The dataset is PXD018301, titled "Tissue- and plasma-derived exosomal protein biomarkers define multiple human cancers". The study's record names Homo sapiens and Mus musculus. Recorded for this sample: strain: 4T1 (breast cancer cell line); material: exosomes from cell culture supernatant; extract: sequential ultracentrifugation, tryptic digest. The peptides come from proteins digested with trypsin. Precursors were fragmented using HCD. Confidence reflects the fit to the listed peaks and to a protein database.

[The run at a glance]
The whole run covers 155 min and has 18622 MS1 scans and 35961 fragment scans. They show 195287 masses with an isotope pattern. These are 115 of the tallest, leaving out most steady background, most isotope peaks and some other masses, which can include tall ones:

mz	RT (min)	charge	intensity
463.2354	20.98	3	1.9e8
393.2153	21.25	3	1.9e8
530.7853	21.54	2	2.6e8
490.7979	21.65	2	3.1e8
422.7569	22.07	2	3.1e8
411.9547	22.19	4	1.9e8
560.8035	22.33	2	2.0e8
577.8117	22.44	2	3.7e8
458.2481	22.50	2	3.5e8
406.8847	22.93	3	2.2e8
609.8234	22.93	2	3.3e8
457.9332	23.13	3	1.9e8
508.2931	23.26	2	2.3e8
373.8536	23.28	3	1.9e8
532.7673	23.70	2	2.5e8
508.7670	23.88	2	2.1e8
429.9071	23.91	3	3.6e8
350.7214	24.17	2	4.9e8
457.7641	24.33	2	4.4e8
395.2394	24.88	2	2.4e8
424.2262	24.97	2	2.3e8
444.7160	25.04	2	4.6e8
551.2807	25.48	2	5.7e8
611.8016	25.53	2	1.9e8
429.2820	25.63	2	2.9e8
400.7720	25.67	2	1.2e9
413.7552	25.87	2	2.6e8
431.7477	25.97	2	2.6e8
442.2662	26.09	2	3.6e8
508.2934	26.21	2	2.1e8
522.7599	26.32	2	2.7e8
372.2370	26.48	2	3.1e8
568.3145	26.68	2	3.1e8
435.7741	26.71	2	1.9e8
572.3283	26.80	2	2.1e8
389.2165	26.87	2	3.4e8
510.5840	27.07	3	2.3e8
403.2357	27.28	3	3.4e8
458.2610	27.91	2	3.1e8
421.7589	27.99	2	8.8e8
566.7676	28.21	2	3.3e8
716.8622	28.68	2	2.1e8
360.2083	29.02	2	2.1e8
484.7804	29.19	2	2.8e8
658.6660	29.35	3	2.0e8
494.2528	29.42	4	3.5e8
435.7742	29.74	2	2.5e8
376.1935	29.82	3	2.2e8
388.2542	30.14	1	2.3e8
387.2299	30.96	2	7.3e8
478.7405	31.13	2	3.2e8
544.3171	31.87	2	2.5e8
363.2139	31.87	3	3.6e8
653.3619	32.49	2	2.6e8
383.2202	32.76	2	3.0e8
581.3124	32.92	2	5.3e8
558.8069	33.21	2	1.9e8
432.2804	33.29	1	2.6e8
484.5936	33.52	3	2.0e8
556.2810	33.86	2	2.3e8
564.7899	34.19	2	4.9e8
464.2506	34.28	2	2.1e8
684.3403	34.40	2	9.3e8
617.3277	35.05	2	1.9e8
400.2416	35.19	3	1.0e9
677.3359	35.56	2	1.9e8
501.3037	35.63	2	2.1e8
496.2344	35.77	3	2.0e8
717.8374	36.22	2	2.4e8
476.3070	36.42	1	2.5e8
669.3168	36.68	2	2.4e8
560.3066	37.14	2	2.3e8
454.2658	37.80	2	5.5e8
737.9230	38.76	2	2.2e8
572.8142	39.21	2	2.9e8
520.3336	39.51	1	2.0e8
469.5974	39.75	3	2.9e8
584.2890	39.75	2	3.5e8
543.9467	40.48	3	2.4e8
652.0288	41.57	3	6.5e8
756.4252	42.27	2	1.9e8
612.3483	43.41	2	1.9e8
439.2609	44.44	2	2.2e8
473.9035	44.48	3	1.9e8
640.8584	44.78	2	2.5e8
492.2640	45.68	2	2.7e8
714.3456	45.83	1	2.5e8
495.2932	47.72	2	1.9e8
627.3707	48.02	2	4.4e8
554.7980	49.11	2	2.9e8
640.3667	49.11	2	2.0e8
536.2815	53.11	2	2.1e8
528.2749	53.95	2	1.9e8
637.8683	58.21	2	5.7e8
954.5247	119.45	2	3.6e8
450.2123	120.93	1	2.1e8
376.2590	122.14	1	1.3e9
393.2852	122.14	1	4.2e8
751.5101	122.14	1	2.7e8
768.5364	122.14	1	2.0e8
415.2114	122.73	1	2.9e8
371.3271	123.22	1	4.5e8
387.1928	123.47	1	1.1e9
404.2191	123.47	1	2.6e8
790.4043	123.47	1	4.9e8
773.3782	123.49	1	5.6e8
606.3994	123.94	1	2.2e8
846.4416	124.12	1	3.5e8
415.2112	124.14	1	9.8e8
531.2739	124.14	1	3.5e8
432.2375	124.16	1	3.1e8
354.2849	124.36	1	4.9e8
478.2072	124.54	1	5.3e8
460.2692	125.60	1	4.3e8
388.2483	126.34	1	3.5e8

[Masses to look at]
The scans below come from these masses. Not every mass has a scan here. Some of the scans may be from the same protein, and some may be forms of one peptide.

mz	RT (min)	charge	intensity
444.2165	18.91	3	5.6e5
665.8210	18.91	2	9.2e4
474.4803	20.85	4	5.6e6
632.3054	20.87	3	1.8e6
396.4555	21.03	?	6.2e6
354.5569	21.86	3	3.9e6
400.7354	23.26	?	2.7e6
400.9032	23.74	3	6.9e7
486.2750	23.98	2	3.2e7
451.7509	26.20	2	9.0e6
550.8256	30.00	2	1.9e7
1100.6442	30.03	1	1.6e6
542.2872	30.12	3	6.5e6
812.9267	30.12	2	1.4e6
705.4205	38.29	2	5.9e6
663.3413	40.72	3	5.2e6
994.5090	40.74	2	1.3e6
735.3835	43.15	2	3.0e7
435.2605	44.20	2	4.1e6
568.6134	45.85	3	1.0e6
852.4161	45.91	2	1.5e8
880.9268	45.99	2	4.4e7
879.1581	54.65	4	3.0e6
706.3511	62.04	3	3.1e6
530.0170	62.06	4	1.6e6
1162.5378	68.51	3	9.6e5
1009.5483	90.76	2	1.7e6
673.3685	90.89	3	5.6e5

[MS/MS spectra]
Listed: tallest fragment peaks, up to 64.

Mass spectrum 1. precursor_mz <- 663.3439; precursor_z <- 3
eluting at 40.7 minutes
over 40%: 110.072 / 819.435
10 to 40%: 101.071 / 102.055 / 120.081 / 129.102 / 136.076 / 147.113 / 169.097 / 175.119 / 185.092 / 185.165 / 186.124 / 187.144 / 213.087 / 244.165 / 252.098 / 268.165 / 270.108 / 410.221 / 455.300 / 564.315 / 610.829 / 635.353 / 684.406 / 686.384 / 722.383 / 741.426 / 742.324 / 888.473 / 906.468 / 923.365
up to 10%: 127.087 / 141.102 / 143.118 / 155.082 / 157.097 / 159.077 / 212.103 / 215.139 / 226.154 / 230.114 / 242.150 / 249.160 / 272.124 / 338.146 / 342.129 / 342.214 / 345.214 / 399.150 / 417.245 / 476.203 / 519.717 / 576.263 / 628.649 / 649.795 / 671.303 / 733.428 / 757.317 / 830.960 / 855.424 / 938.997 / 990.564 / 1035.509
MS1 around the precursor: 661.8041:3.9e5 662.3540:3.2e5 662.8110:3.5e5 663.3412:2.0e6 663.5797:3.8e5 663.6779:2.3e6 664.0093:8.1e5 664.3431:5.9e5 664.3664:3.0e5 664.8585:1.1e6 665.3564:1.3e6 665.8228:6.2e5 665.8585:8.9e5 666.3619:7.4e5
Proposed peptides:
1. (+57.02)-VKGITQGPDESPSAFLER (strong)
Source protein: Gag-Pol polyprotein (A0A240FAT1)
Peak annotations:
- y7, 819.435
- y1, 175.119
- y6, 722.383
- y7²⁺, 410.221
- y8, 906.468
- F immonium, 120.081
- int. PD, 213.087
- int. KG, 186.124
- y4, 564.315
- a1, 129.102
- Q immonium, 101.071
- int. GPD, 270.108
- b2-NH3, 268.165
- y5, 635.353
- int. SP, 185.092
- b7, 741.426
- E immonium, 102.055
- b6, 684.406
- b4, 455.300
- int. IT-CO, 187.144
- int. TQ, 230.114
- int. PDE, 342.129
- int. SPS, 272.124
- y9, 1035.509
- b1, 157.097
- int. TQ-H2O, 212.103
- y3, 417.245
- int. GP, 155.082
- int. GP-CO, 127.087
- int. IT, 215.139
- int. GPDE, 399.150
- b3, 342.214
- int. SA, 159.077

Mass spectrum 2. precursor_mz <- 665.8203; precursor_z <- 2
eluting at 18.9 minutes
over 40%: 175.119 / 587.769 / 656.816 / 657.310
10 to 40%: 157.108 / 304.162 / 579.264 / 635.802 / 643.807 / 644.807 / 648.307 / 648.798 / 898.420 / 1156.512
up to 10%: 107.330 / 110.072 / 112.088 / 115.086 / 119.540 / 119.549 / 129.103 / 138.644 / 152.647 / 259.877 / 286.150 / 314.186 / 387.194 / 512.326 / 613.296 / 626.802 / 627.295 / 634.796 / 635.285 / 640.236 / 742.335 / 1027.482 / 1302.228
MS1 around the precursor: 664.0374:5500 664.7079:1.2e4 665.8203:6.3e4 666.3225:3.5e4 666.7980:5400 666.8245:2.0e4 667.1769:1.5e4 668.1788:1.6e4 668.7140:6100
Proposed peptides:
1. RETPEEREER (very strong)
Source protein: Gag-Pol polyprotein (A0A240FAT1)
Peak annotations:
- p-NH3²⁺, 657.310
- y9²⁺, 587.769
- p-H2O²⁺, 656.816
- y1, 175.119
- y2, 304.162
- y1-H2O, 157.108
- b7, 898.420
- b9, 1156.512
- y9-NH3²⁺, 579.264
- b5, 613.296
- b2, 286.150
- b6, 742.335
- b8, 1027.482
- R-NH3 immonium, 112.088
- b3, 387.194

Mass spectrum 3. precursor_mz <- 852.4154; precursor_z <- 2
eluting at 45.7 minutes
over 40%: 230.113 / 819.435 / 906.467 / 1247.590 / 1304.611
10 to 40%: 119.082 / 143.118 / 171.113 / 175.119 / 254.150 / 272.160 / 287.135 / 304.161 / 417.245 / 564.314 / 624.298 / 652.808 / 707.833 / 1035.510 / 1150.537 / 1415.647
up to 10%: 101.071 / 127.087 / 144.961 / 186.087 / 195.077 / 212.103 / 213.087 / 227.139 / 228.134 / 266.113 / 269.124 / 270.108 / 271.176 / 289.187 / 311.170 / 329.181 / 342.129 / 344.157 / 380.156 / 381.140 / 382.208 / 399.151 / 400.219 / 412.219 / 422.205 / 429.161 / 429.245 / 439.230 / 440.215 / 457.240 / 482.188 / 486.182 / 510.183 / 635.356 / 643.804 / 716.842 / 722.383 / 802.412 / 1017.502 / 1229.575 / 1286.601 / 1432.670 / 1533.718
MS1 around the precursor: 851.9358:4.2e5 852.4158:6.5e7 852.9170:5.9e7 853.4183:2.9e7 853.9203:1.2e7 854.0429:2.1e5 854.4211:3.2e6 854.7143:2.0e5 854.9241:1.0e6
Compared with scan 1, the neutral mass is about 284.19 Da lighter. Shared peaks include scan 1's y1, y3, y4, y5, y6, y7, y8 and y9. Moved by the same mass: that scan's b4 to 171.113 (b2 here), b6 to 400.219 (b4 here), b7 to 457.240 (b5 here).
Proposed peptides:
1. GITQGPDESPSAFLER (very strong)
Source protein: Gag-Pol polyprotein (A0A240FAT1)
Peak annotations:
- y12, 1304.611
- y7, 819.435
- y11, 1247.590
- y8, 906.467
- int. TQ, 230.113
- a2, 143.118
- b2, 171.113
- y9, 1035.510
- y1, 175.119
- y10, 1150.537
- y13-H2O²⁺, 707.833
- y11²⁺, 624.298
- y4, 564.314
- b3, 272.160
- y3, 417.245
- b3-H2O, 254.150
- y2-NH3, 287.135
- y13-NH3, 1415.647
- y12²⁺, 652.808
- y2, 304.161
- int. TQ-H2O, 212.103
- b5, 457.240
- int. GPD, 270.108
- Q immonium, 101.071
- b4-H2O, 382.208
- b5-NH3, 440.215
- int. PDE, 342.129
- int. PD, 213.087
- y9-H2O, 1017.502
- a5, 429.245
- y5, 635.356
- y12-H2O²⁺, 643.804
- int. GPDE, 399.151
- y6, 722.383
- int. QG, 186.087
- int. PDES, 429.161
- b5-H2O, 439.230
- y12-H2O, 1286.601
- b4, 400.219
- y13, 1432.670
- y11-H2O, 1229.575
- y13²⁺, 716.842
- y14, 1533.718
- y7-NH3, 802.412

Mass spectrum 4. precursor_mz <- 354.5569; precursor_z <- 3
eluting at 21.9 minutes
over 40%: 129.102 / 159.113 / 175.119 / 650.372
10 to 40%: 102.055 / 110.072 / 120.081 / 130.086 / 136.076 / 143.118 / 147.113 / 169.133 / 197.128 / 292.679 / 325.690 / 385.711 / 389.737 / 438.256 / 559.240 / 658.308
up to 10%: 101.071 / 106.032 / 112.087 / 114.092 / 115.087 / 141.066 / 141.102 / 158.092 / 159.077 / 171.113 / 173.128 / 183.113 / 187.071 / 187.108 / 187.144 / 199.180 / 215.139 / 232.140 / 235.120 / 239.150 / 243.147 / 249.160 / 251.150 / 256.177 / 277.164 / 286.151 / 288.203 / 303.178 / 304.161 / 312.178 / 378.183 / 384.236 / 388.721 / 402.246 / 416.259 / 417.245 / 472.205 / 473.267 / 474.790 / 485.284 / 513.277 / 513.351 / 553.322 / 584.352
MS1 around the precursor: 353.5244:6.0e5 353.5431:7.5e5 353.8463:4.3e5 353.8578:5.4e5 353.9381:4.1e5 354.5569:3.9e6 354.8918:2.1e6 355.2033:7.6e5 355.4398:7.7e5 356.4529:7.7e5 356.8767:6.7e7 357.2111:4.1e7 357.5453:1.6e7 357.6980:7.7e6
Proposed peptides:
1. LGIKPHIQR (very strong)
Source protein: Gag-Pol polyprotein (A0A240FAT1)
Peak annotations:
- y5, 650.372
- y1, 175.119
- H immonium, 110.072
- a2, 143.118
- y5²⁺, 325.690
- y6²⁺, 389.737
- y8²⁺, 474.790
- R-NH3 immonium, 112.087
- y4, 553.322
- y3, 416.259
- y1-NH3, 158.092
- y4²⁺, 277.164
- y2, 303.178
- Q immonium, 101.071
- b2, 171.113
- y2-NH3, 286.151

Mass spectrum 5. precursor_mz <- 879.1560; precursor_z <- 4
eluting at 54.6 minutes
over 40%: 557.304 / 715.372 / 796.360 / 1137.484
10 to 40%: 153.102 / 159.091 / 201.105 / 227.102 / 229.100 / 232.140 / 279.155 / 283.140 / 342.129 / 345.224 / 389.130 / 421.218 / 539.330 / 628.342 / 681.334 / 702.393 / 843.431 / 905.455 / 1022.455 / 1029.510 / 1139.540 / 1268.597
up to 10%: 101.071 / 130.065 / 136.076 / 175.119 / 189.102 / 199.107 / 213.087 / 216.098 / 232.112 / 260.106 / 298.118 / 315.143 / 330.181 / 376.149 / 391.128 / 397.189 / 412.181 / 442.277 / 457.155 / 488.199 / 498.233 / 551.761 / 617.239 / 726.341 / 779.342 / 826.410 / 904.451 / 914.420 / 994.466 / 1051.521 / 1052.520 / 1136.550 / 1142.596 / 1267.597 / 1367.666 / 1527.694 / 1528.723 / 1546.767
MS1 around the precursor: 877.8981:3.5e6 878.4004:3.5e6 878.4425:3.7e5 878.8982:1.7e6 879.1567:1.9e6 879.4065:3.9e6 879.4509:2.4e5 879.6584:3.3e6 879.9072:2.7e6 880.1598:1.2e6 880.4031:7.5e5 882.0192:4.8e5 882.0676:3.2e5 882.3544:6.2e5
Proposed peptides: unidentified

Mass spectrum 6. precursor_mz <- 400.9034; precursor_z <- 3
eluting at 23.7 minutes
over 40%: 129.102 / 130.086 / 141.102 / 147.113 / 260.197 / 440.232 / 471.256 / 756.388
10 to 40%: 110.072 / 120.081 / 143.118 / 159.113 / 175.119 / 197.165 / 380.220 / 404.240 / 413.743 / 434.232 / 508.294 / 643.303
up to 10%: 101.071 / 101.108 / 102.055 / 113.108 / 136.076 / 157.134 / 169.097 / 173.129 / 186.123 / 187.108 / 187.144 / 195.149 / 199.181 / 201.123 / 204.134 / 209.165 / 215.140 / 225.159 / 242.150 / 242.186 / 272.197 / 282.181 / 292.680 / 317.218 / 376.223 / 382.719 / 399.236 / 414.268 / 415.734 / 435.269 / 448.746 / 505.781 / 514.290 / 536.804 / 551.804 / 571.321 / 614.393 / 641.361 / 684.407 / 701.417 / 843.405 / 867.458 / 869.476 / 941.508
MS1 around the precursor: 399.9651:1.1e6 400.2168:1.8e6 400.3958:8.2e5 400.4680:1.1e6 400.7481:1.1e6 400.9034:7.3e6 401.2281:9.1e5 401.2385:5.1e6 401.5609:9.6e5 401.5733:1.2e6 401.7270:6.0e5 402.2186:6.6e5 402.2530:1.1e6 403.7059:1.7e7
Proposed peptides:
1. (+57.02)-KLERLEDLK (weak)
2. K(+57.02)LERLEDLK (very weak)
Same sequence; the site is what is uncertain.
Source protein: Gag-Pol polyprotein (A0A240FAT1), if the peptide is right
Peak annotations under the best match:
- y1-H2O, 129.102
- y1, 147.113
- y2, 260.197
- b2-H2O²⁺, 141.102
- y1-NH3, 130.086
- b7²⁺, 471.256
- y8²⁺, 508.294
- b6²⁺, 413.743
- y2-H2O, 242.186
- b7, 941.508
- E immonium, 102.055
- b1, 186.123
- b4²⁺, 292.680
- b2-NH3, 282.181
- K immonium, 101.108
- int. LER, 399.236

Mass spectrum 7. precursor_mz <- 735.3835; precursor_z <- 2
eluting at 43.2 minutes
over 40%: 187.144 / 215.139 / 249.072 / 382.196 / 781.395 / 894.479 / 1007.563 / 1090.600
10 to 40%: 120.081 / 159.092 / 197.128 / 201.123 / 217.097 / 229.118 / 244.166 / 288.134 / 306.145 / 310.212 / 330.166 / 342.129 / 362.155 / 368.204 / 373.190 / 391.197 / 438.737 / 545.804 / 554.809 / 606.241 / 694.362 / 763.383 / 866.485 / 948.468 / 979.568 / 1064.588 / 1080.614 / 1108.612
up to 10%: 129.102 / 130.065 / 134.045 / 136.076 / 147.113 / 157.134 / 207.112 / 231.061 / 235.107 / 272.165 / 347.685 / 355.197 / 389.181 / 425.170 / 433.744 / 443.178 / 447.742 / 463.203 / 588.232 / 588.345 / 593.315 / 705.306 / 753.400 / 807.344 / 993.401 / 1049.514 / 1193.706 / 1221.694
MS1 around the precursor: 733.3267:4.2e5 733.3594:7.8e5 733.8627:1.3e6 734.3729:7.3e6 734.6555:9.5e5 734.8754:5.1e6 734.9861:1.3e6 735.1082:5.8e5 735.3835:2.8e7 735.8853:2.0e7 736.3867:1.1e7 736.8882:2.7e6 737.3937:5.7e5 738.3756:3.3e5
Proposed peptides:
1. (+57.02)-GPRPQTSLLTLDD (weak)
Source protein: Gag-Pol polyprotein (A0A240FAT1), if the peptide is right
Peak annotations:
- b8, 894.479
- b9, 1007.563
- b7, 781.395
- b7-H2O²⁺, 382.196
- int. LT-CO, 187.144
- b10-H2O, 1090.600
- int. LT, 215.139
- y2, 249.072
- b10, 1108.612
- a9, 979.568
- b8-H2O²⁺, 438.737
- int. LD, 229.118
- b7-H2O, 763.383
- a8, 866.485
- b10²⁺, 554.809
- int. LT-H2O, 197.128
- b10-H2O²⁺, 545.804
- int. TLD, 330.166
- b7²⁺, 391.197
- a10, 1080.614
- y3, 362.155
- int. SL, 201.123
- b6, 694.362
- b3, 368.204
- b8²⁺, 447.742
- b5, 593.315
- y4, 463.203
- y1, 134.045
- a11, 1193.706
- y2-H2O, 231.061
- b11, 1221.694
- b6²⁺, 347.685
- a7, 753.400

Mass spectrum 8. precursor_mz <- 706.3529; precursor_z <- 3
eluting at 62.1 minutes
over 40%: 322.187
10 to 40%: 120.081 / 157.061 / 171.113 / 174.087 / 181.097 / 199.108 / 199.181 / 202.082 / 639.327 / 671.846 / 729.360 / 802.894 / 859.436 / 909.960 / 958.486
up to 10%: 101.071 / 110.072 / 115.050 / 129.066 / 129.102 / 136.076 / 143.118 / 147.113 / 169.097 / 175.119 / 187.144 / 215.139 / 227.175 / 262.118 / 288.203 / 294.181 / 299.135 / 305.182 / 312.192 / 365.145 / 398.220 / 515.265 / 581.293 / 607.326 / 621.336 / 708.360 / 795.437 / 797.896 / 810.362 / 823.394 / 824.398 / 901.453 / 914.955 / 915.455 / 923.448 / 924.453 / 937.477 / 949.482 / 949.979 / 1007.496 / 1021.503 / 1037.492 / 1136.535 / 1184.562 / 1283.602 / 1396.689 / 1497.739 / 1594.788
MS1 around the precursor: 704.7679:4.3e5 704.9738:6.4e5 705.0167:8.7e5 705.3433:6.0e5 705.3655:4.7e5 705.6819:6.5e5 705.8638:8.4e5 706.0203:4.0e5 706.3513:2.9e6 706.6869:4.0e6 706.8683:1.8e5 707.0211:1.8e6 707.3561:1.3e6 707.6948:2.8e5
Proposed peptides:
1. NSPTLFDEALHRDLADFR (very strong)
Source protein: Gag-Pol polyprotein (A0A240FAT1)
Peak annotations:
- y2, 322.187
- y16²⁺, 958.486
- y13²⁺, 802.894
- a2, 174.087
- y14²⁺, 859.436
- y15²⁺, 909.960
- F immonium, 120.081
- b2, 202.082
- int. PT, 199.108
- y11²⁺, 671.846
- y12²⁺, 729.360
- int. PT-CO, 171.113
- int. PT-H2O, 181.097
- y16³⁺, 639.327
- y1, 175.119
- y5, 621.336
- H immonium, 110.072
- int. PTL-H2O, 294.181
- y10²⁺, 607.326
- y16-NH3²⁺, 949.979
- int. TL-CO, 187.144
- y16-H2O²⁺, 949.482
- int. PTL, 312.192
- y15-NH3²⁺, 901.453
- y8²⁺, 515.265
- b3, 299.135
- int. TL, 215.139

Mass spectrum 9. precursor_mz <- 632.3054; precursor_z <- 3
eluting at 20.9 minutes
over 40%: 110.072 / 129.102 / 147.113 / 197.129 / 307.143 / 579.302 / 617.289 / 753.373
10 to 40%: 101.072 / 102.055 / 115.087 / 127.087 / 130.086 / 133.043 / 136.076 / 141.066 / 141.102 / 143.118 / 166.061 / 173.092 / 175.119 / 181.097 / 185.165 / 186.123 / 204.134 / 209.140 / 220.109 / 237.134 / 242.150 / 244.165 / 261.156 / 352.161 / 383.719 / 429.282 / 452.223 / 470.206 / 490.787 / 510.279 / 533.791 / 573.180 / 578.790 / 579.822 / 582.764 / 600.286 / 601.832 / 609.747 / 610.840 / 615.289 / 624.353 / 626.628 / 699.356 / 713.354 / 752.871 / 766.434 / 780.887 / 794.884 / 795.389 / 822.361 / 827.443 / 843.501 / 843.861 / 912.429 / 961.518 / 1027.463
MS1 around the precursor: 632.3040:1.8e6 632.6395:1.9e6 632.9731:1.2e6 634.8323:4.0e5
Proposed peptides:
1. RRPQLDK(+57.02)DQC(+57.02)AYC(+57.02)K (very weak)
2. RRPQLDKD(+57.02)QC(+57.02)AYC(+57.02)K (very weak)
Same sequence; the site is what is uncertain.
Source protein: Gag-Pol polyprotein (A0A240FAT1), if the peptide is right
Peak annotations under the best match:
- y1-H2O, 129.102
- y2, 307.143
- y1, 147.113
- b6²⁺, 383.719
- b8²⁺, 533.791
- C(cam) immonium, 133.043
- y1-NH3, 130.086
- b12²⁺+i, 795.389
- Y immonium, 136.076
- b12²⁺, 794.884
- p-NH3³⁺, 626.628
- b11²⁺, 713.354
- Q immonium, 101.072
- b6, 766.434
- y3, 470.206

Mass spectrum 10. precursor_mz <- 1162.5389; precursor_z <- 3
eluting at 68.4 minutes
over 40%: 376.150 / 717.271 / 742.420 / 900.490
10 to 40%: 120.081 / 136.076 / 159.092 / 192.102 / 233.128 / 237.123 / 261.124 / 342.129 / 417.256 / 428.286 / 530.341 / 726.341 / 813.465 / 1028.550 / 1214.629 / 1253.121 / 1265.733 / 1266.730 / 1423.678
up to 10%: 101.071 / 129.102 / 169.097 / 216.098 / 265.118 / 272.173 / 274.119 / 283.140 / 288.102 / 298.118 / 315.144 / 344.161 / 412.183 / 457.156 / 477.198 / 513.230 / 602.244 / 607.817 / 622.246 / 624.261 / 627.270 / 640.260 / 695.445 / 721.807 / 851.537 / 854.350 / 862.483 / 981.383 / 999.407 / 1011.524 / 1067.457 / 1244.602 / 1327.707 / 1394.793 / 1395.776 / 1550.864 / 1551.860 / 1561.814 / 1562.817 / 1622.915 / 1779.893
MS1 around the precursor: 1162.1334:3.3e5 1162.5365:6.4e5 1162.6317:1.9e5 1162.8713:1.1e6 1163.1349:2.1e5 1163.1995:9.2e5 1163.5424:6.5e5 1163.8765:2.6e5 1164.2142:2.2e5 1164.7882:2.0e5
Proposed peptides: unassigned

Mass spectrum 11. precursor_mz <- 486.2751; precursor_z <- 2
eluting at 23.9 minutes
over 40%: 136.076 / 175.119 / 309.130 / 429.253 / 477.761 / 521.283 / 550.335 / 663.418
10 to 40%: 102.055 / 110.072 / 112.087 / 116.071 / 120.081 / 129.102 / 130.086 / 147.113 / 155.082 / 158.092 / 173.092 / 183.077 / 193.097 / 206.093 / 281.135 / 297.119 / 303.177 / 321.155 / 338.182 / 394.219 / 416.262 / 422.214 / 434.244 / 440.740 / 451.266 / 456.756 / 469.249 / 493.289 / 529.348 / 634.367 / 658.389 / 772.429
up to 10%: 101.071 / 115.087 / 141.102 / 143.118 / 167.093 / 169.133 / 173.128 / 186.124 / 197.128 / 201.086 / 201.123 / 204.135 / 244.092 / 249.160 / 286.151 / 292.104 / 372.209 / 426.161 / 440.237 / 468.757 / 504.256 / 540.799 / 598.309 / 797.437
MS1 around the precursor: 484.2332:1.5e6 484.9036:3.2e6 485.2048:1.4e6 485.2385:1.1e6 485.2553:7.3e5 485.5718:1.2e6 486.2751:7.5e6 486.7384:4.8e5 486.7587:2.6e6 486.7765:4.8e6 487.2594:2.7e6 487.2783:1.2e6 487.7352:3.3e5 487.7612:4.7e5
Proposed peptides:
1. NH(+57.02)LVLYR (weak)
2. (+57.02)-NHLVLYR (very weak)
Same sequence; the site is what is uncertain.
Source protein: Gag-Pol polyprotein (A0A240FAT1), if the peptide is right
Peak annotations under the best match:
- y1, 175.119
- b2, 309.130
- p-NH3²⁺, 477.761
- Y immonium, 136.076
- b4, 521.283
- y4, 550.335
- y5, 663.418
- y6²⁺, 429.253
- b5, 634.367
- H immonium, 110.072
- a2, 281.135
- y3, 451.266
- b3, 422.214
- y3-NH3, 434.244
- y1-NH3, 158.092
- y2-NH3, 321.155
- a4, 493.289
- y2, 338.182
- a3, 394.219
- R-NH3 immonium, 112.087
- b2-NH3, 292.104
- b4-NH3, 504.256
- b6, 797.437

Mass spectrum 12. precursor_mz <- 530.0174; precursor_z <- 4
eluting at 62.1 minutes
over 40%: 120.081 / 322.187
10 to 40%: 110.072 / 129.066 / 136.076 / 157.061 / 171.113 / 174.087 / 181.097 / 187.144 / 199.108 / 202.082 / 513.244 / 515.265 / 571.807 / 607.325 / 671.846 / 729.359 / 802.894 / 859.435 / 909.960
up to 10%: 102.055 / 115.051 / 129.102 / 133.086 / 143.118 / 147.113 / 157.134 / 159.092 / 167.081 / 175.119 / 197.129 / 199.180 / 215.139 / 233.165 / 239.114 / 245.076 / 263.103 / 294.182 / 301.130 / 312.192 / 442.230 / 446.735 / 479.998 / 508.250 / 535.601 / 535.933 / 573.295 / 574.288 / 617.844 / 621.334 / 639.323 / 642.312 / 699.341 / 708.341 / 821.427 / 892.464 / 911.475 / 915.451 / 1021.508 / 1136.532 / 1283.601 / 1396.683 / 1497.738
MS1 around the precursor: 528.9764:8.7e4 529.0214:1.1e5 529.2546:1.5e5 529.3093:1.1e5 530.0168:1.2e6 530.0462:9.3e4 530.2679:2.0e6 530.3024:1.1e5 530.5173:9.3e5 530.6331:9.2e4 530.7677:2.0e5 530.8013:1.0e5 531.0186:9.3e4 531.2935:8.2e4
Same neutral mass as scan 8, in a different charge state and at about the same time. The peaks in common include scan 8's y8²⁺, y10²⁺, y11²⁺, y12²⁺, y13²⁺, y14²⁺, y15²⁺ and y16³⁺.
Proposed peptides:
1. NSPTLFDEALHRDLADFR (very strong)
Source protein: Gag-Pol polyprotein (A0A240FAT1)
Peak annotations:
- y2, 322.187
- F immonium, 120.081
- a2, 174.087
- y13²⁺, 802.894
- H immonium, 110.072
- int. TL-CO, 187.144
- y12²⁺, 729.359
- y11²⁺, 671.846
- int. PT-CO, 171.113
- b2, 202.082
- y14²⁺, 859.435
- y8²⁺, 515.265
- y10²⁺, 607.325
- y15²⁺, 909.960
- int. PT, 199.108
- int. PT-H2O, 181.097
- y9²⁺, 571.807
- y1, 175.119
- E immonium, 102.055
- int. TL, 215.139
- int. PTL-H2O, 294.182
- y5, 621.334
- y13³⁺+i, 535.933
- y7, 892.464
- int. DE, 245.076
- int. TL-H2O, 197.129
- y16³⁺, 639.323
- y13³⁺, 535.601
- int. PTLFD, 574.288
- y7²⁺, 446.735
- y14³⁺, 573.295
- int. FD, 263.103
- y4, 508.250
- int. PTL, 312.192

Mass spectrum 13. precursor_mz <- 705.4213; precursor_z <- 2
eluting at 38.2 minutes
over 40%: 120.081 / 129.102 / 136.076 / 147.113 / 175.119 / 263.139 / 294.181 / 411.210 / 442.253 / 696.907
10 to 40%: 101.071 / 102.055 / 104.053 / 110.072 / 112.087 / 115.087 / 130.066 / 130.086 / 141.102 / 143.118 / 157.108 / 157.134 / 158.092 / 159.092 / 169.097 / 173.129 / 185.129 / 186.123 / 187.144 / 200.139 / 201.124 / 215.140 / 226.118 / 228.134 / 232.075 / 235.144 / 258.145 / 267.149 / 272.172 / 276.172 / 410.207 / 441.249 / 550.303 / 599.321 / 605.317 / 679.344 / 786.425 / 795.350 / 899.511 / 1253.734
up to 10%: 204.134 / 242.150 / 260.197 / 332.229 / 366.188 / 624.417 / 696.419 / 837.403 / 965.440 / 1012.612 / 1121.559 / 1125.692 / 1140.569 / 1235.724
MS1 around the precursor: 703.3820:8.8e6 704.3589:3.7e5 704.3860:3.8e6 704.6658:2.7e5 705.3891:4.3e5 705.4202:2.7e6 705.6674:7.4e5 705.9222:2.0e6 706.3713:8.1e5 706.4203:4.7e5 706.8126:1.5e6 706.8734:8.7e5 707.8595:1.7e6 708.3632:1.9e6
Proposed peptides:
1. RQLLLAGLQNAGR (moderate)
Source protein: Gag-Pol polyprotein (A0A240FAT1), if the peptide is right
Peak annotations:
- p-NH3²⁺, 696.907
- y1, 175.119
- y1-H2O, 157.108
- y12, 1253.734
- Q immonium, 101.071
- y1-NH3, 158.092
- R-NH3 immonium, 112.087
- y8, 786.425
- y9, 899.511
- y11, 1125.692
- b5, 624.417
- p-H2O²⁺, 696.419
- b12, 1235.724

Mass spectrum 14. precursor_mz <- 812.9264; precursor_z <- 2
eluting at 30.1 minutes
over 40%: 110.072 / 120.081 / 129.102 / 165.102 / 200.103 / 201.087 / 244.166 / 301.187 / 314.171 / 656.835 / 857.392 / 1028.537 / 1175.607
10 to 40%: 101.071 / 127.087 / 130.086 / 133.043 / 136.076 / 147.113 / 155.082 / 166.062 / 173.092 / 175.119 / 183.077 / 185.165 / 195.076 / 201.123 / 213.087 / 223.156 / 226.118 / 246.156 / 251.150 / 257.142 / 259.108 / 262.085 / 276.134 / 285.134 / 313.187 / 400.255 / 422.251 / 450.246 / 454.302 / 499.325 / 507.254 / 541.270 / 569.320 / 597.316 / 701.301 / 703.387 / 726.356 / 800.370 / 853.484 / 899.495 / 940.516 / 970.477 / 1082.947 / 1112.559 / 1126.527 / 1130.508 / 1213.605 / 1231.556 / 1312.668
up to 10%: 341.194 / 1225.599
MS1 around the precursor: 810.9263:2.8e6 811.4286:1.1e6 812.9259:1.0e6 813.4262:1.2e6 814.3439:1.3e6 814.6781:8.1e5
Proposed peptides:
1. AQIHFEGSGAQVVGPK (very strong)
Source protein: Gag-Pol polyprotein (A0A240FAT1)
Peak annotations:
- F immonium, 120.081
- H immonium, 110.072
- y3, 301.187
- b2, 200.103
- y12, 1175.607
- y11, 1028.537
- y13²⁺, 656.835
- y2, 244.166
- y1-H2O, 129.102
- b4, 450.246
- y4, 400.255
- y10, 899.495
- y1, 147.113
- Q immonium, 101.071
- y13, 1312.668
- int. HF, 285.134
- int. IH, 251.150
- a4, 422.251
- int. GP, 155.082
- int. GP-CO, 127.087
- y1-NH3, 130.086
- b5, 597.316
- b11, 1126.527
- b2-NH3, 183.077
- b6, 726.356
- int. IH-CO, 223.156
- b3, 313.187
- a5, 569.320
- int. HF-CO, 257.142
- y5, 499.325
- b12, 1225.599

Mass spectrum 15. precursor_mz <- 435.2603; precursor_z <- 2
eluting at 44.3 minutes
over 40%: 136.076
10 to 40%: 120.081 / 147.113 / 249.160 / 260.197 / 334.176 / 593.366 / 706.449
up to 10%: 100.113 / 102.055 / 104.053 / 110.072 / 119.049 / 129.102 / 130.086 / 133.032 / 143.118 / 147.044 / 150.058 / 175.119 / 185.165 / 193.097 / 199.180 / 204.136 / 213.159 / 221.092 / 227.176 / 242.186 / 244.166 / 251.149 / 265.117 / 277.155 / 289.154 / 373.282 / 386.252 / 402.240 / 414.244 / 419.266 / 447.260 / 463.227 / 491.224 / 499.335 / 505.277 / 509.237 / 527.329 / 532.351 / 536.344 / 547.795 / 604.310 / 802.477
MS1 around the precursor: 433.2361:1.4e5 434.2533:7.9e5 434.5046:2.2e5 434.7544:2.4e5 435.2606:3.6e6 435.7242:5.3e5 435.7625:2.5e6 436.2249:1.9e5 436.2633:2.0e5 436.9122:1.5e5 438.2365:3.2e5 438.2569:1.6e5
Proposed peptides:
1. YLGYLLK (very strong)
Source protein: Gag-Pol polyprotein (A0A240FAT1)
Peak annotations:
- Y immonium, 136.076
- a2, 249.160
- b3, 334.176
- y5, 593.366
- y2, 260.197
- y1, 147.113
- y6, 706.449
- int. GY, 221.092
- y1-H2O, 129.102
- y1-NH3, 130.086
- int. LGYL, 447.260
- b2, 277.155
- y3, 373.282
- int. LL-CO, 199.180
- int. GY-CO, 193.097
- y2-H2O, 242.186
- y4, 536.344
- int. LL, 227.176

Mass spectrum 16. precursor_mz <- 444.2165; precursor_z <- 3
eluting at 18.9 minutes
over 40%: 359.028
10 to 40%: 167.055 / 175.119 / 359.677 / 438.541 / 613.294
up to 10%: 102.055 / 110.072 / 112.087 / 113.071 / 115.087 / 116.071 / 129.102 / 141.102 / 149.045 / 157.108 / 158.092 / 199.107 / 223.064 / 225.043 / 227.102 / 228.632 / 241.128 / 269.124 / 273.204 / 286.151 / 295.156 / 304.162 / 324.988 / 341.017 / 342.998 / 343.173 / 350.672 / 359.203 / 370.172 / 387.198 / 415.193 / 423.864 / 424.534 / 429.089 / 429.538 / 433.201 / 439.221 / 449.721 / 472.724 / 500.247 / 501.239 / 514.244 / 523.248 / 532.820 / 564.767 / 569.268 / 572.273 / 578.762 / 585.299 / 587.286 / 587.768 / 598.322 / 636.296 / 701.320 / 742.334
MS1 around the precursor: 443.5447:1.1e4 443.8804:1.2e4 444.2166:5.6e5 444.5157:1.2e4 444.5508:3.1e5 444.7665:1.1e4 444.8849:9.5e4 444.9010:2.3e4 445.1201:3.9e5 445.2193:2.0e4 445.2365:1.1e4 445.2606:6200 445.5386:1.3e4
Same neutral mass as scan 2, at another charge and at about the same time. Recurring here: that scan's b2, b3, b5, b6, y1, y2 and y9²⁺.
Proposed peptides:
1. RETPEEREER (very strong)
Source protein: Gag-Pol polyprotein (A0A240FAT1)
Peak annotations:
- y5²⁺, 359.677
- b5, 613.294
- p-NH3³⁺, 438.541
- y1, 175.119
- b3, 387.198
- y2, 304.162
- y9²⁺, 587.768
- a5, 585.299
- y4²⁺, 295.156
- y7²⁺, 472.724
- b8²⁺, 514.244
- R-NH3 immonium, 112.087
- b2, 286.151
- y8²⁺, 523.248
- b9²⁺, 578.762
- y5-H2O²⁺, 350.672
- y3, 433.201
- int. PE, 227.102
- E immonium, 102.055
- int. TP, 199.107
- y5-NH3, 701.320
- y3-H2O, 415.193
- b7²⁺, 449.721
- b6, 742.334
- y4-NH3, 572.273
- y1-H2O, 157.108
- b2-NH3, 269.124
- y1-NH3, 158.092
- b3-NH3, 370.172
- a3, 359.203

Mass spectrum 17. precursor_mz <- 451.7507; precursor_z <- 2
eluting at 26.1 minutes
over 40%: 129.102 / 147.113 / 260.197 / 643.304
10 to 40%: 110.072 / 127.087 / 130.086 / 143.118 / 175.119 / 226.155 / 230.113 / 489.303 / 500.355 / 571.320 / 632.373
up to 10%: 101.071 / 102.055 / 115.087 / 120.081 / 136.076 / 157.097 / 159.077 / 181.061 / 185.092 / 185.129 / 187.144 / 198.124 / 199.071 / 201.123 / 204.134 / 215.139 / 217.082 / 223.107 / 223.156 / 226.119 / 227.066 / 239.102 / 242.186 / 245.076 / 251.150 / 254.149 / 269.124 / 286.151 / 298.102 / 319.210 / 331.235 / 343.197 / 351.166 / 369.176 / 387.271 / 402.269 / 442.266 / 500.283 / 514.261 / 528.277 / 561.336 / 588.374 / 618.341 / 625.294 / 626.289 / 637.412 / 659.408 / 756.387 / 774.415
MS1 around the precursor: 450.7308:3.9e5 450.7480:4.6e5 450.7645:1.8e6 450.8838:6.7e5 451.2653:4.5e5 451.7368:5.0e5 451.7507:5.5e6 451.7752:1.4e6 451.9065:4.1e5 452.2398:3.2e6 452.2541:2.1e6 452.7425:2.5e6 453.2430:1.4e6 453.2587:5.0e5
Proposed peptides:
1. ERLEDLK (strong)
Source protein: Gag-Pol polyprotein (A0A240FAT1) (or a close relative)
Peak annotations:
- b5, 643.304
- y1, 147.113
- y2, 260.197
- y1-H2O, 129.102
- y1-NH3, 130.086
- b6, 756.387
- y2-H2O, 242.186
- b4, 528.277
- a1, 102.055
- b5-H2O, 625.294
- int. ED-H2O, 227.066
- int. RLED, 514.261
- b2-NH3, 269.124
- b2, 286.151
- int. ED, 245.076
- int. ED-CO, 217.082
- a4, 500.283

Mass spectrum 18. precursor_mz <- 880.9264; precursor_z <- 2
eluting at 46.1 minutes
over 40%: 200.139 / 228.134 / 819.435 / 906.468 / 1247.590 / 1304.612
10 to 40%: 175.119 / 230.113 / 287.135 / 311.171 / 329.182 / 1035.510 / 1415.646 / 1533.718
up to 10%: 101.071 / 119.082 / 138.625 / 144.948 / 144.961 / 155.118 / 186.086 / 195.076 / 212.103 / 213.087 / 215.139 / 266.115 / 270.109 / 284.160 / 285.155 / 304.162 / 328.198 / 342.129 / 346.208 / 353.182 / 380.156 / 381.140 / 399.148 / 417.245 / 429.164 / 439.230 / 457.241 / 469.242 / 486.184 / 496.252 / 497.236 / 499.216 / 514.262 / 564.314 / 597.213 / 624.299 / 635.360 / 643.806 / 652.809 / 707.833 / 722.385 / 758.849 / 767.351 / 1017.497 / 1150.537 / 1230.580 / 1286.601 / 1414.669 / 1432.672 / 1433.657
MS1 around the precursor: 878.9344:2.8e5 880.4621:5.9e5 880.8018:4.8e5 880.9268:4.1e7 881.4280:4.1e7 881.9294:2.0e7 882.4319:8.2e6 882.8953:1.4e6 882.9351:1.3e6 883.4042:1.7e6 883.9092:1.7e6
Proposed peptides:
1. (+57.02)-GITQGPDESPSAFLER (weak)
Source protein: Gag-Pol polyprotein (A0A240FAT1), if the peptide is right
Peak annotations:
- a2, 200.139
- y12, 1304.612
- y11, 1247.590
- y7, 819.435
- b2, 228.134
- y8, 906.468
- y14, 1533.718
- y9, 1035.510
- b3, 329.182
- int. TQ, 230.113
- b3-H2O, 311.171
- y13-NH3, 1415.646
- y1, 175.119
- y2-NH3, 287.135
- y13-H2O²⁺, 707.833
- y4, 564.314
- y10, 1150.537
- y3, 417.245
- b5, 514.262
- y2, 304.162
- y11²⁺, 624.299
- b5-NH3, 497.236
- y12²⁺, 652.809
- y13, 1432.672
- b4-H2O, 439.230
- y9-H2O, 1017.497
- int. GPD, 270.109
- int. PDE, 342.129
- y6, 722.385
- y13-H2O, 1414.669
- b4, 457.241
- y12-H2O, 1286.601
- int. IT, 215.139
- int. TQ-H2O, 212.103
- int. QG, 186.086
- int. PD, 213.087
- b5-H2O, 496.252
- int. PDES, 429.164
- int. GPDE, 399.148
- y12-H2O²⁺, 643.806
- y14-NH3²⁺, 758.849
- Q immonium, 101.071

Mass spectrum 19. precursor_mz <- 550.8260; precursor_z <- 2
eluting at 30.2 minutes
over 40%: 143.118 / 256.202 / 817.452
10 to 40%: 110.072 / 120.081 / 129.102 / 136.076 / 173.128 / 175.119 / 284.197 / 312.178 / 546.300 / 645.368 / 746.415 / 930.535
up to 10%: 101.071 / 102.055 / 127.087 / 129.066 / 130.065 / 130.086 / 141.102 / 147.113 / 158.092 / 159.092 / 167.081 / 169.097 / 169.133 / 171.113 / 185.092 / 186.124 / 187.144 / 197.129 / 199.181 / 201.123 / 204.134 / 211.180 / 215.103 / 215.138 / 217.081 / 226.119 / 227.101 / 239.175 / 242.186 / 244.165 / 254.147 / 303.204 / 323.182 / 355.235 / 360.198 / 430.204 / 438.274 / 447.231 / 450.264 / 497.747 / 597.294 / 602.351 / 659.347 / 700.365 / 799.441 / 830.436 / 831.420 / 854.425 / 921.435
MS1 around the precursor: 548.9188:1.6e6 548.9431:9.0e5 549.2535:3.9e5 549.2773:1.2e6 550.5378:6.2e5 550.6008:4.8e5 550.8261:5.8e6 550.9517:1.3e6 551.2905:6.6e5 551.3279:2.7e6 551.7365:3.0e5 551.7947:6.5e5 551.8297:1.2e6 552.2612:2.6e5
Proposed peptides:
1. (+57.02)-LLATVVSGQR (strong)
Source protein: Gag-Pol polyprotein (A0A240FAT1)
Peak annotations:
- a1, 143.118
- a2, 256.202
- y8, 817.452
- y7, 746.415
- b2, 284.197
- y9, 930.535
- y5, 546.300
- int. TV-CO, 173.128
- y1, 175.119
- y6, 645.368
- y4, 447.231
- Q immonium, 101.071
- b3, 355.235
- int. TV, 201.123
- y8-H2O, 799.441
- b1, 171.113
- b4-H2O, 438.274
- y4-NH3, 430.204
- y3, 360.198
- y1-NH3, 158.092

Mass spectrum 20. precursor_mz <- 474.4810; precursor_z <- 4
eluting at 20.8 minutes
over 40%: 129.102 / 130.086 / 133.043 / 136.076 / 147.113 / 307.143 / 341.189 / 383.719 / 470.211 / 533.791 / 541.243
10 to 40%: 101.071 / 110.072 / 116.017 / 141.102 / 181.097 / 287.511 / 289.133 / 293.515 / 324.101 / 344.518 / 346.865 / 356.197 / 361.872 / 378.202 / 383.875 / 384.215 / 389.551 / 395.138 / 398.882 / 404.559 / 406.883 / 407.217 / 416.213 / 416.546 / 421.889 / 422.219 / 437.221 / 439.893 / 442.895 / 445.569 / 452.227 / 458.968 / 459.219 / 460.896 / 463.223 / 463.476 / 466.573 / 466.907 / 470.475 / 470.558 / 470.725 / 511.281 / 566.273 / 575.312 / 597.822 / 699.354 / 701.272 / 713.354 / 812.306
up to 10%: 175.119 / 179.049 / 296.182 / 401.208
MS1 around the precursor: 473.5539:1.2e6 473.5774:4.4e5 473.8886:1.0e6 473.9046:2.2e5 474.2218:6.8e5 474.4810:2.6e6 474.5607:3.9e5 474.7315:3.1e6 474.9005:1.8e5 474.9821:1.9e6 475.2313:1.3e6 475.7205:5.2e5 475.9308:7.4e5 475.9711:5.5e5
Proposed peptides:
1. RRPQLDK(+57.02)DQC(+57.02)AYC(+57.02)K (weak)
2. RRPQLDKD(+57.02)QC(+57.02)AYC(+57.02)K (very weak)
Same sequence; the site is what is uncertain.
Source protein: Gag-Pol polyprotein (A0A240FAT1), if the peptide is right
Peak annotations under the best match:
- y1-H2O, 129.102
- Y immonium, 136.076
- C(cam) immonium, 133.043
- y2, 307.143
- b8²⁺, 533.791
- y3, 470.211
- y1-NH3, 130.086
- b6²⁺, 383.719
- y1, 147.113
- y4, 541.243
- b8³⁺, 356.197
- b10³⁺, 452.227
- y5, 701.272
- b9³⁺, 398.882
- b11²⁺, 713.354
- Q immonium, 101.071
- b9²⁺, 597.822
- y6-NH3, 812.306
- int. C(+57.02)AY, 395.138
- y2-H2O, 289.133
- b2-NH3, 296.182

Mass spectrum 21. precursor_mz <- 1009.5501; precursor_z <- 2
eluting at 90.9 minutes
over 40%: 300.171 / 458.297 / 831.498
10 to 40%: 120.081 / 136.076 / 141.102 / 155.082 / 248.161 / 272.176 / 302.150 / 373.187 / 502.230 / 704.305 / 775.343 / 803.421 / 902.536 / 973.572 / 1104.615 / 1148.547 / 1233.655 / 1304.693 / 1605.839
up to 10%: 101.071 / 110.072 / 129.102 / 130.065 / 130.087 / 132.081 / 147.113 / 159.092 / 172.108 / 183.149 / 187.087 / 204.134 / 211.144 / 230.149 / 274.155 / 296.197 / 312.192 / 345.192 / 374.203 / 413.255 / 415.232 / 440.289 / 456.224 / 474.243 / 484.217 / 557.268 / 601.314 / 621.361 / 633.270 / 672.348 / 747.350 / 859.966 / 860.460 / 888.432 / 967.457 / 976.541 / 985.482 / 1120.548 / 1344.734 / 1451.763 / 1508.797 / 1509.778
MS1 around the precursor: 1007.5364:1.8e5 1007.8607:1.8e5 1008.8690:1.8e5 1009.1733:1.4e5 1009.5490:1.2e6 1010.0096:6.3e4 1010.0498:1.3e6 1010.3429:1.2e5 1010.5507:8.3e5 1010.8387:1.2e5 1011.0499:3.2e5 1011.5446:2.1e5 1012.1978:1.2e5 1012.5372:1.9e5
Proposed peptides:
1. LWIPGFAEMAAPLYPLTK (very strong)
Source protein: Gag-Pol polyprotein (A0A240FAT1)
Peak annotations:
- b2, 300.171
- y4, 458.297
- y7, 831.498
- a2, 272.176
- int. PGF, 302.150
- y8, 902.536
- y15, 1605.839
- int. PGFAE, 502.230
- y15²⁺, 803.421
- y9, 973.572
- F immonium, 120.081
- int. PG, 155.082
- int. PGFA, 373.187
- y2, 248.161
- y10, 1104.615
- y11, 1233.655
- y12, 1304.693
- Y immonium, 136.076
- y5, 621.361
- int. PGFAEM, 633.270
- int. IP, 211.144
- y1-H2O, 129.102
- int. IP-CO, 183.149
- y1, 147.113
- int. PLT, 312.192
- W immonium, 159.092
- y16²⁺+i, 860.460
- b3, 413.255
- y4-H2O, 440.289
- y2-H2O, 230.149
- y1-NH3, 130.087
- y16²⁺, 859.966
- int. IPGF, 415.232
- y13, 1451.763

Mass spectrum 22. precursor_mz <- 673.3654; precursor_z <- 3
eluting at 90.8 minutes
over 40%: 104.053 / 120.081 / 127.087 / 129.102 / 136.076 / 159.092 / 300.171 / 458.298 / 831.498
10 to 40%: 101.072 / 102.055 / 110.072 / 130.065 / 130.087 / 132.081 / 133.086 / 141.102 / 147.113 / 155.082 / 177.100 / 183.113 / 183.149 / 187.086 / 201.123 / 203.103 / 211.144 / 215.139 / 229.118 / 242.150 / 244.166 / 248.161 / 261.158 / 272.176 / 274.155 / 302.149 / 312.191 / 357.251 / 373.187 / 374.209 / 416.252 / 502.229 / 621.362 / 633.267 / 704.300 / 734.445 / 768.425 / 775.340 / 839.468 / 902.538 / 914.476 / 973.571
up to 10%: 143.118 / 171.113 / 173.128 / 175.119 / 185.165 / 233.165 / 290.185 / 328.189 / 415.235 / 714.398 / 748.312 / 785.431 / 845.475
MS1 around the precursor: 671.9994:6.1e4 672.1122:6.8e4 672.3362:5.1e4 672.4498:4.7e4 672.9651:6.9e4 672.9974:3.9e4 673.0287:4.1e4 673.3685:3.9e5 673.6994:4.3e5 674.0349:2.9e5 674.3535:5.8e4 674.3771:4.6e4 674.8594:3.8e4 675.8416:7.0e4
Same neutral mass as scan 21, in a different charge state and at about the same time. Recurring here: that scan's b2, y1, y2, y4, y5, y7, y8 and y9.
Proposed peptides:
1. LWIPGFAEMAAPLYPLTK (very strong)
Source protein: Gag-Pol polyprotein (A0A240FAT1)
Peak annotations:
- F immonium, 120.081
- y4, 458.298
- b2, 300.171
- y7, 831.498
- y1-H2O, 129.102
- W immonium, 159.092
- int. PG-CO, 127.087
- M immonium, 104.053
- Y immonium, 136.076
- int. PGFAE, 502.229
- int. LT, 215.139
- a2, 272.176
- int. PGF, 302.149
- y7²⁺, 416.252
- int. IP-CO, 183.149
- E immonium, 102.055
- int. IP, 211.144
- y5, 621.362
- y1, 147.113
- b8, 914.476
- y2, 248.161
- y8, 902.538
- int. PG, 155.082
- int. PGFA, 373.187
- y1-NH3, 130.087
- y6, 734.445
- int. PLY, 374.209
- int. PGFAEM, 633.267
- y9, 973.571
- int. PLT, 312.191
- b6, 714.398
- b7, 785.431
- int. IPGF, 415.235

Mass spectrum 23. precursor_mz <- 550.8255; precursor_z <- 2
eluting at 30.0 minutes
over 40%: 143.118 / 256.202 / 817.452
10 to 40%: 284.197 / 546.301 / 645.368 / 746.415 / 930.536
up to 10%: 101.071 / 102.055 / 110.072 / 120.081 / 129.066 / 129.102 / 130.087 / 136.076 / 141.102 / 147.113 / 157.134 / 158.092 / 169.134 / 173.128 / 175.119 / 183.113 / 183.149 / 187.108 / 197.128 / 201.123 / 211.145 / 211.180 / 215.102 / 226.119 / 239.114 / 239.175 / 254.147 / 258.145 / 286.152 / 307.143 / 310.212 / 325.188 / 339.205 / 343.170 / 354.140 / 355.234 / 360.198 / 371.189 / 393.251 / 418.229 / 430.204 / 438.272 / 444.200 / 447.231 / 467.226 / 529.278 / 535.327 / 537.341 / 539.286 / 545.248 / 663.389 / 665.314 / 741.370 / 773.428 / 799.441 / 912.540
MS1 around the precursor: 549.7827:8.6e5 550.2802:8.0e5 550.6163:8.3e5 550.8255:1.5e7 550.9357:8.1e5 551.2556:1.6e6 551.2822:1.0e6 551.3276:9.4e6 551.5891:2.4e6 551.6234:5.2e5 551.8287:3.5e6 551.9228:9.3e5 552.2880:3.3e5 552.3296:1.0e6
The same precursor as scan 19 and at about the same time. Shared peaks include scan 19's y1, y3, y4, y5, y6, y7, y8 and y9.
Proposed peptides:
1. (+57.02)-LLATVVSGQR (strong)
Source protein: Gag-Pol polyprotein (A0A240FAT1)
Peak annotations:
- a1, 143.118
- a2, 256.202
- y8, 817.452
- y7, 746.415
- b2, 284.197
- y5, 546.301
- y9, 930.536
- y6, 645.368
- y4, 447.231
- Q immonium, 101.071
- y1, 175.119
- y8-H2O, 799.441
- b4-H2O, 438.272
- b3, 355.234
- y4-NH3, 430.204
- int. TV, 201.123
- y3, 360.198
- y3-NH3, 343.170
- int. TV-CO, 173.128
- b5-H2O, 537.341
- y5-NH3, 529.278
- int. TV-H2O, 183.113
- y1-NH3, 158.092
- y2-NH3, 286.152
- int. VS, 187.108

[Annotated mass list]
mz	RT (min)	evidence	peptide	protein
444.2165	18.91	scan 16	RETPEEREER	Gag-Pol polyprotein (A0A240FAT1)
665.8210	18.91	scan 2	RETPEEREER	Gag-Pol polyprotein (A0A240FAT1)
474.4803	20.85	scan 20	RRPQLDK(+57.02)DQC(+57.02)AYC(+57.02)K (only a guess)	Gag-Pol polyprotein (A0A240FAT1), if the peptide is right
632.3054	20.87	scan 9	RRPQLDK(+57.02)DQC(+57.02)AYC(+57.02)K (only a guess)	Gag-Pol polyprotein (A0A240FAT1), if the peptide is right
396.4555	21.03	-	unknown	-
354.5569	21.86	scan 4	LGIKPHIQR	Gag-Pol polyprotein (A0A240FAT1)
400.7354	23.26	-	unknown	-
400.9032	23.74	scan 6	(+57.02)-KLERLEDLK (only a guess)	Gag-Pol polyprotein (A0A240FAT1), if the peptide is right
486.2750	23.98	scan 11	NH(+57.02)LVLYR (uncertain)	Gag-Pol polyprotein (A0A240FAT1), if the peptide is right
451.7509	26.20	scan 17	ERLEDLK	Gag-Pol polyprotein (A0A240FAT1) (or a close relative)
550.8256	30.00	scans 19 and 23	(+57.02)-LLATVVSGQR	Gag-Pol polyprotein (A0A240FAT1)
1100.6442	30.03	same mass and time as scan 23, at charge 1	(+57.02)-LLATVVSGQR	Gag-Pol polyprotein (A0A240FAT1)
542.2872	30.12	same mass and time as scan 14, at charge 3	AQIHFEGSGAQVVGPK	Gag-Pol polyprotein (A0A240FAT1)
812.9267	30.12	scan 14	AQIHFEGSGAQVVGPK	Gag-Pol polyprotein (A0A240FAT1)
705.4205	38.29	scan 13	RQLLLAGLQNAGR (uncertain)	Gag-Pol polyprotein (A0A240FAT1), if the peptide is right
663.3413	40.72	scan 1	(+57.02)-VKGITQGPDESPSAFLER	Gag-Pol polyprotein (A0A240FAT1)
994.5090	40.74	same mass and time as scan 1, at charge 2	(+57.02)-VKGITQGPDESPSAFLER	Gag-Pol polyprotein (A0A240FAT1)
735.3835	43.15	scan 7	(+57.02)-GPRPQTSLLTLDD (uncertain)	Gag-Pol polyprotein (A0A240FAT1), if the peptide is right
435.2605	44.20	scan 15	YLGYLLK	Gag-Pol polyprotein (A0A240FAT1)
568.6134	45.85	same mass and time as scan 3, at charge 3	GITQGPDESPSAFLER	Gag-Pol polyprotein (A0A240FAT1)
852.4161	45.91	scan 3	GITQGPDESPSAFLER	Gag-Pol polyprotein (A0A240FAT1)
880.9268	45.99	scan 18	(+57.02)-GITQGPDESPSAFLER (only a guess)	Gag-Pol polyprotein (A0A240FAT1), if the peptide is right
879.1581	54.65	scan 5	unknown	-
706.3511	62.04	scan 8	NSPTLFDEALHRDLADFR	Gag-Pol polyprotein (A0A240FAT1)
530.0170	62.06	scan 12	NSPTLFDEALHRDLADFR	Gag-Pol polyprotein (A0A240FAT1)
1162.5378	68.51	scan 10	unknown	-
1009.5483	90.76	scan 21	LWIPGFAEMAAPLYPLTK	Gag-Pol polyprotein (A0A240FAT1)
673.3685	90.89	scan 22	LWIPGFAEMAAPLYPLTK	Gag-Pol polyprotein (A0A240FAT1)

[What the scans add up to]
- Scans 1, 2, 3, 4, 8, 12, 14, 15, 16, 17, 19, 21, 22 and 23: 10 peptides of Gag-Pol polyprotein (A0A240FAT1). These scans cover residues 353-370, 409-415, 433-442, 476-485, 636-651, 730-738, 852-869, 926-932 and 970-987 of its 1734 residues. 1 of the peptides could also come from a close relative. Scans 6, 7, 9, 11, 13, 18 and 20 may belong here too.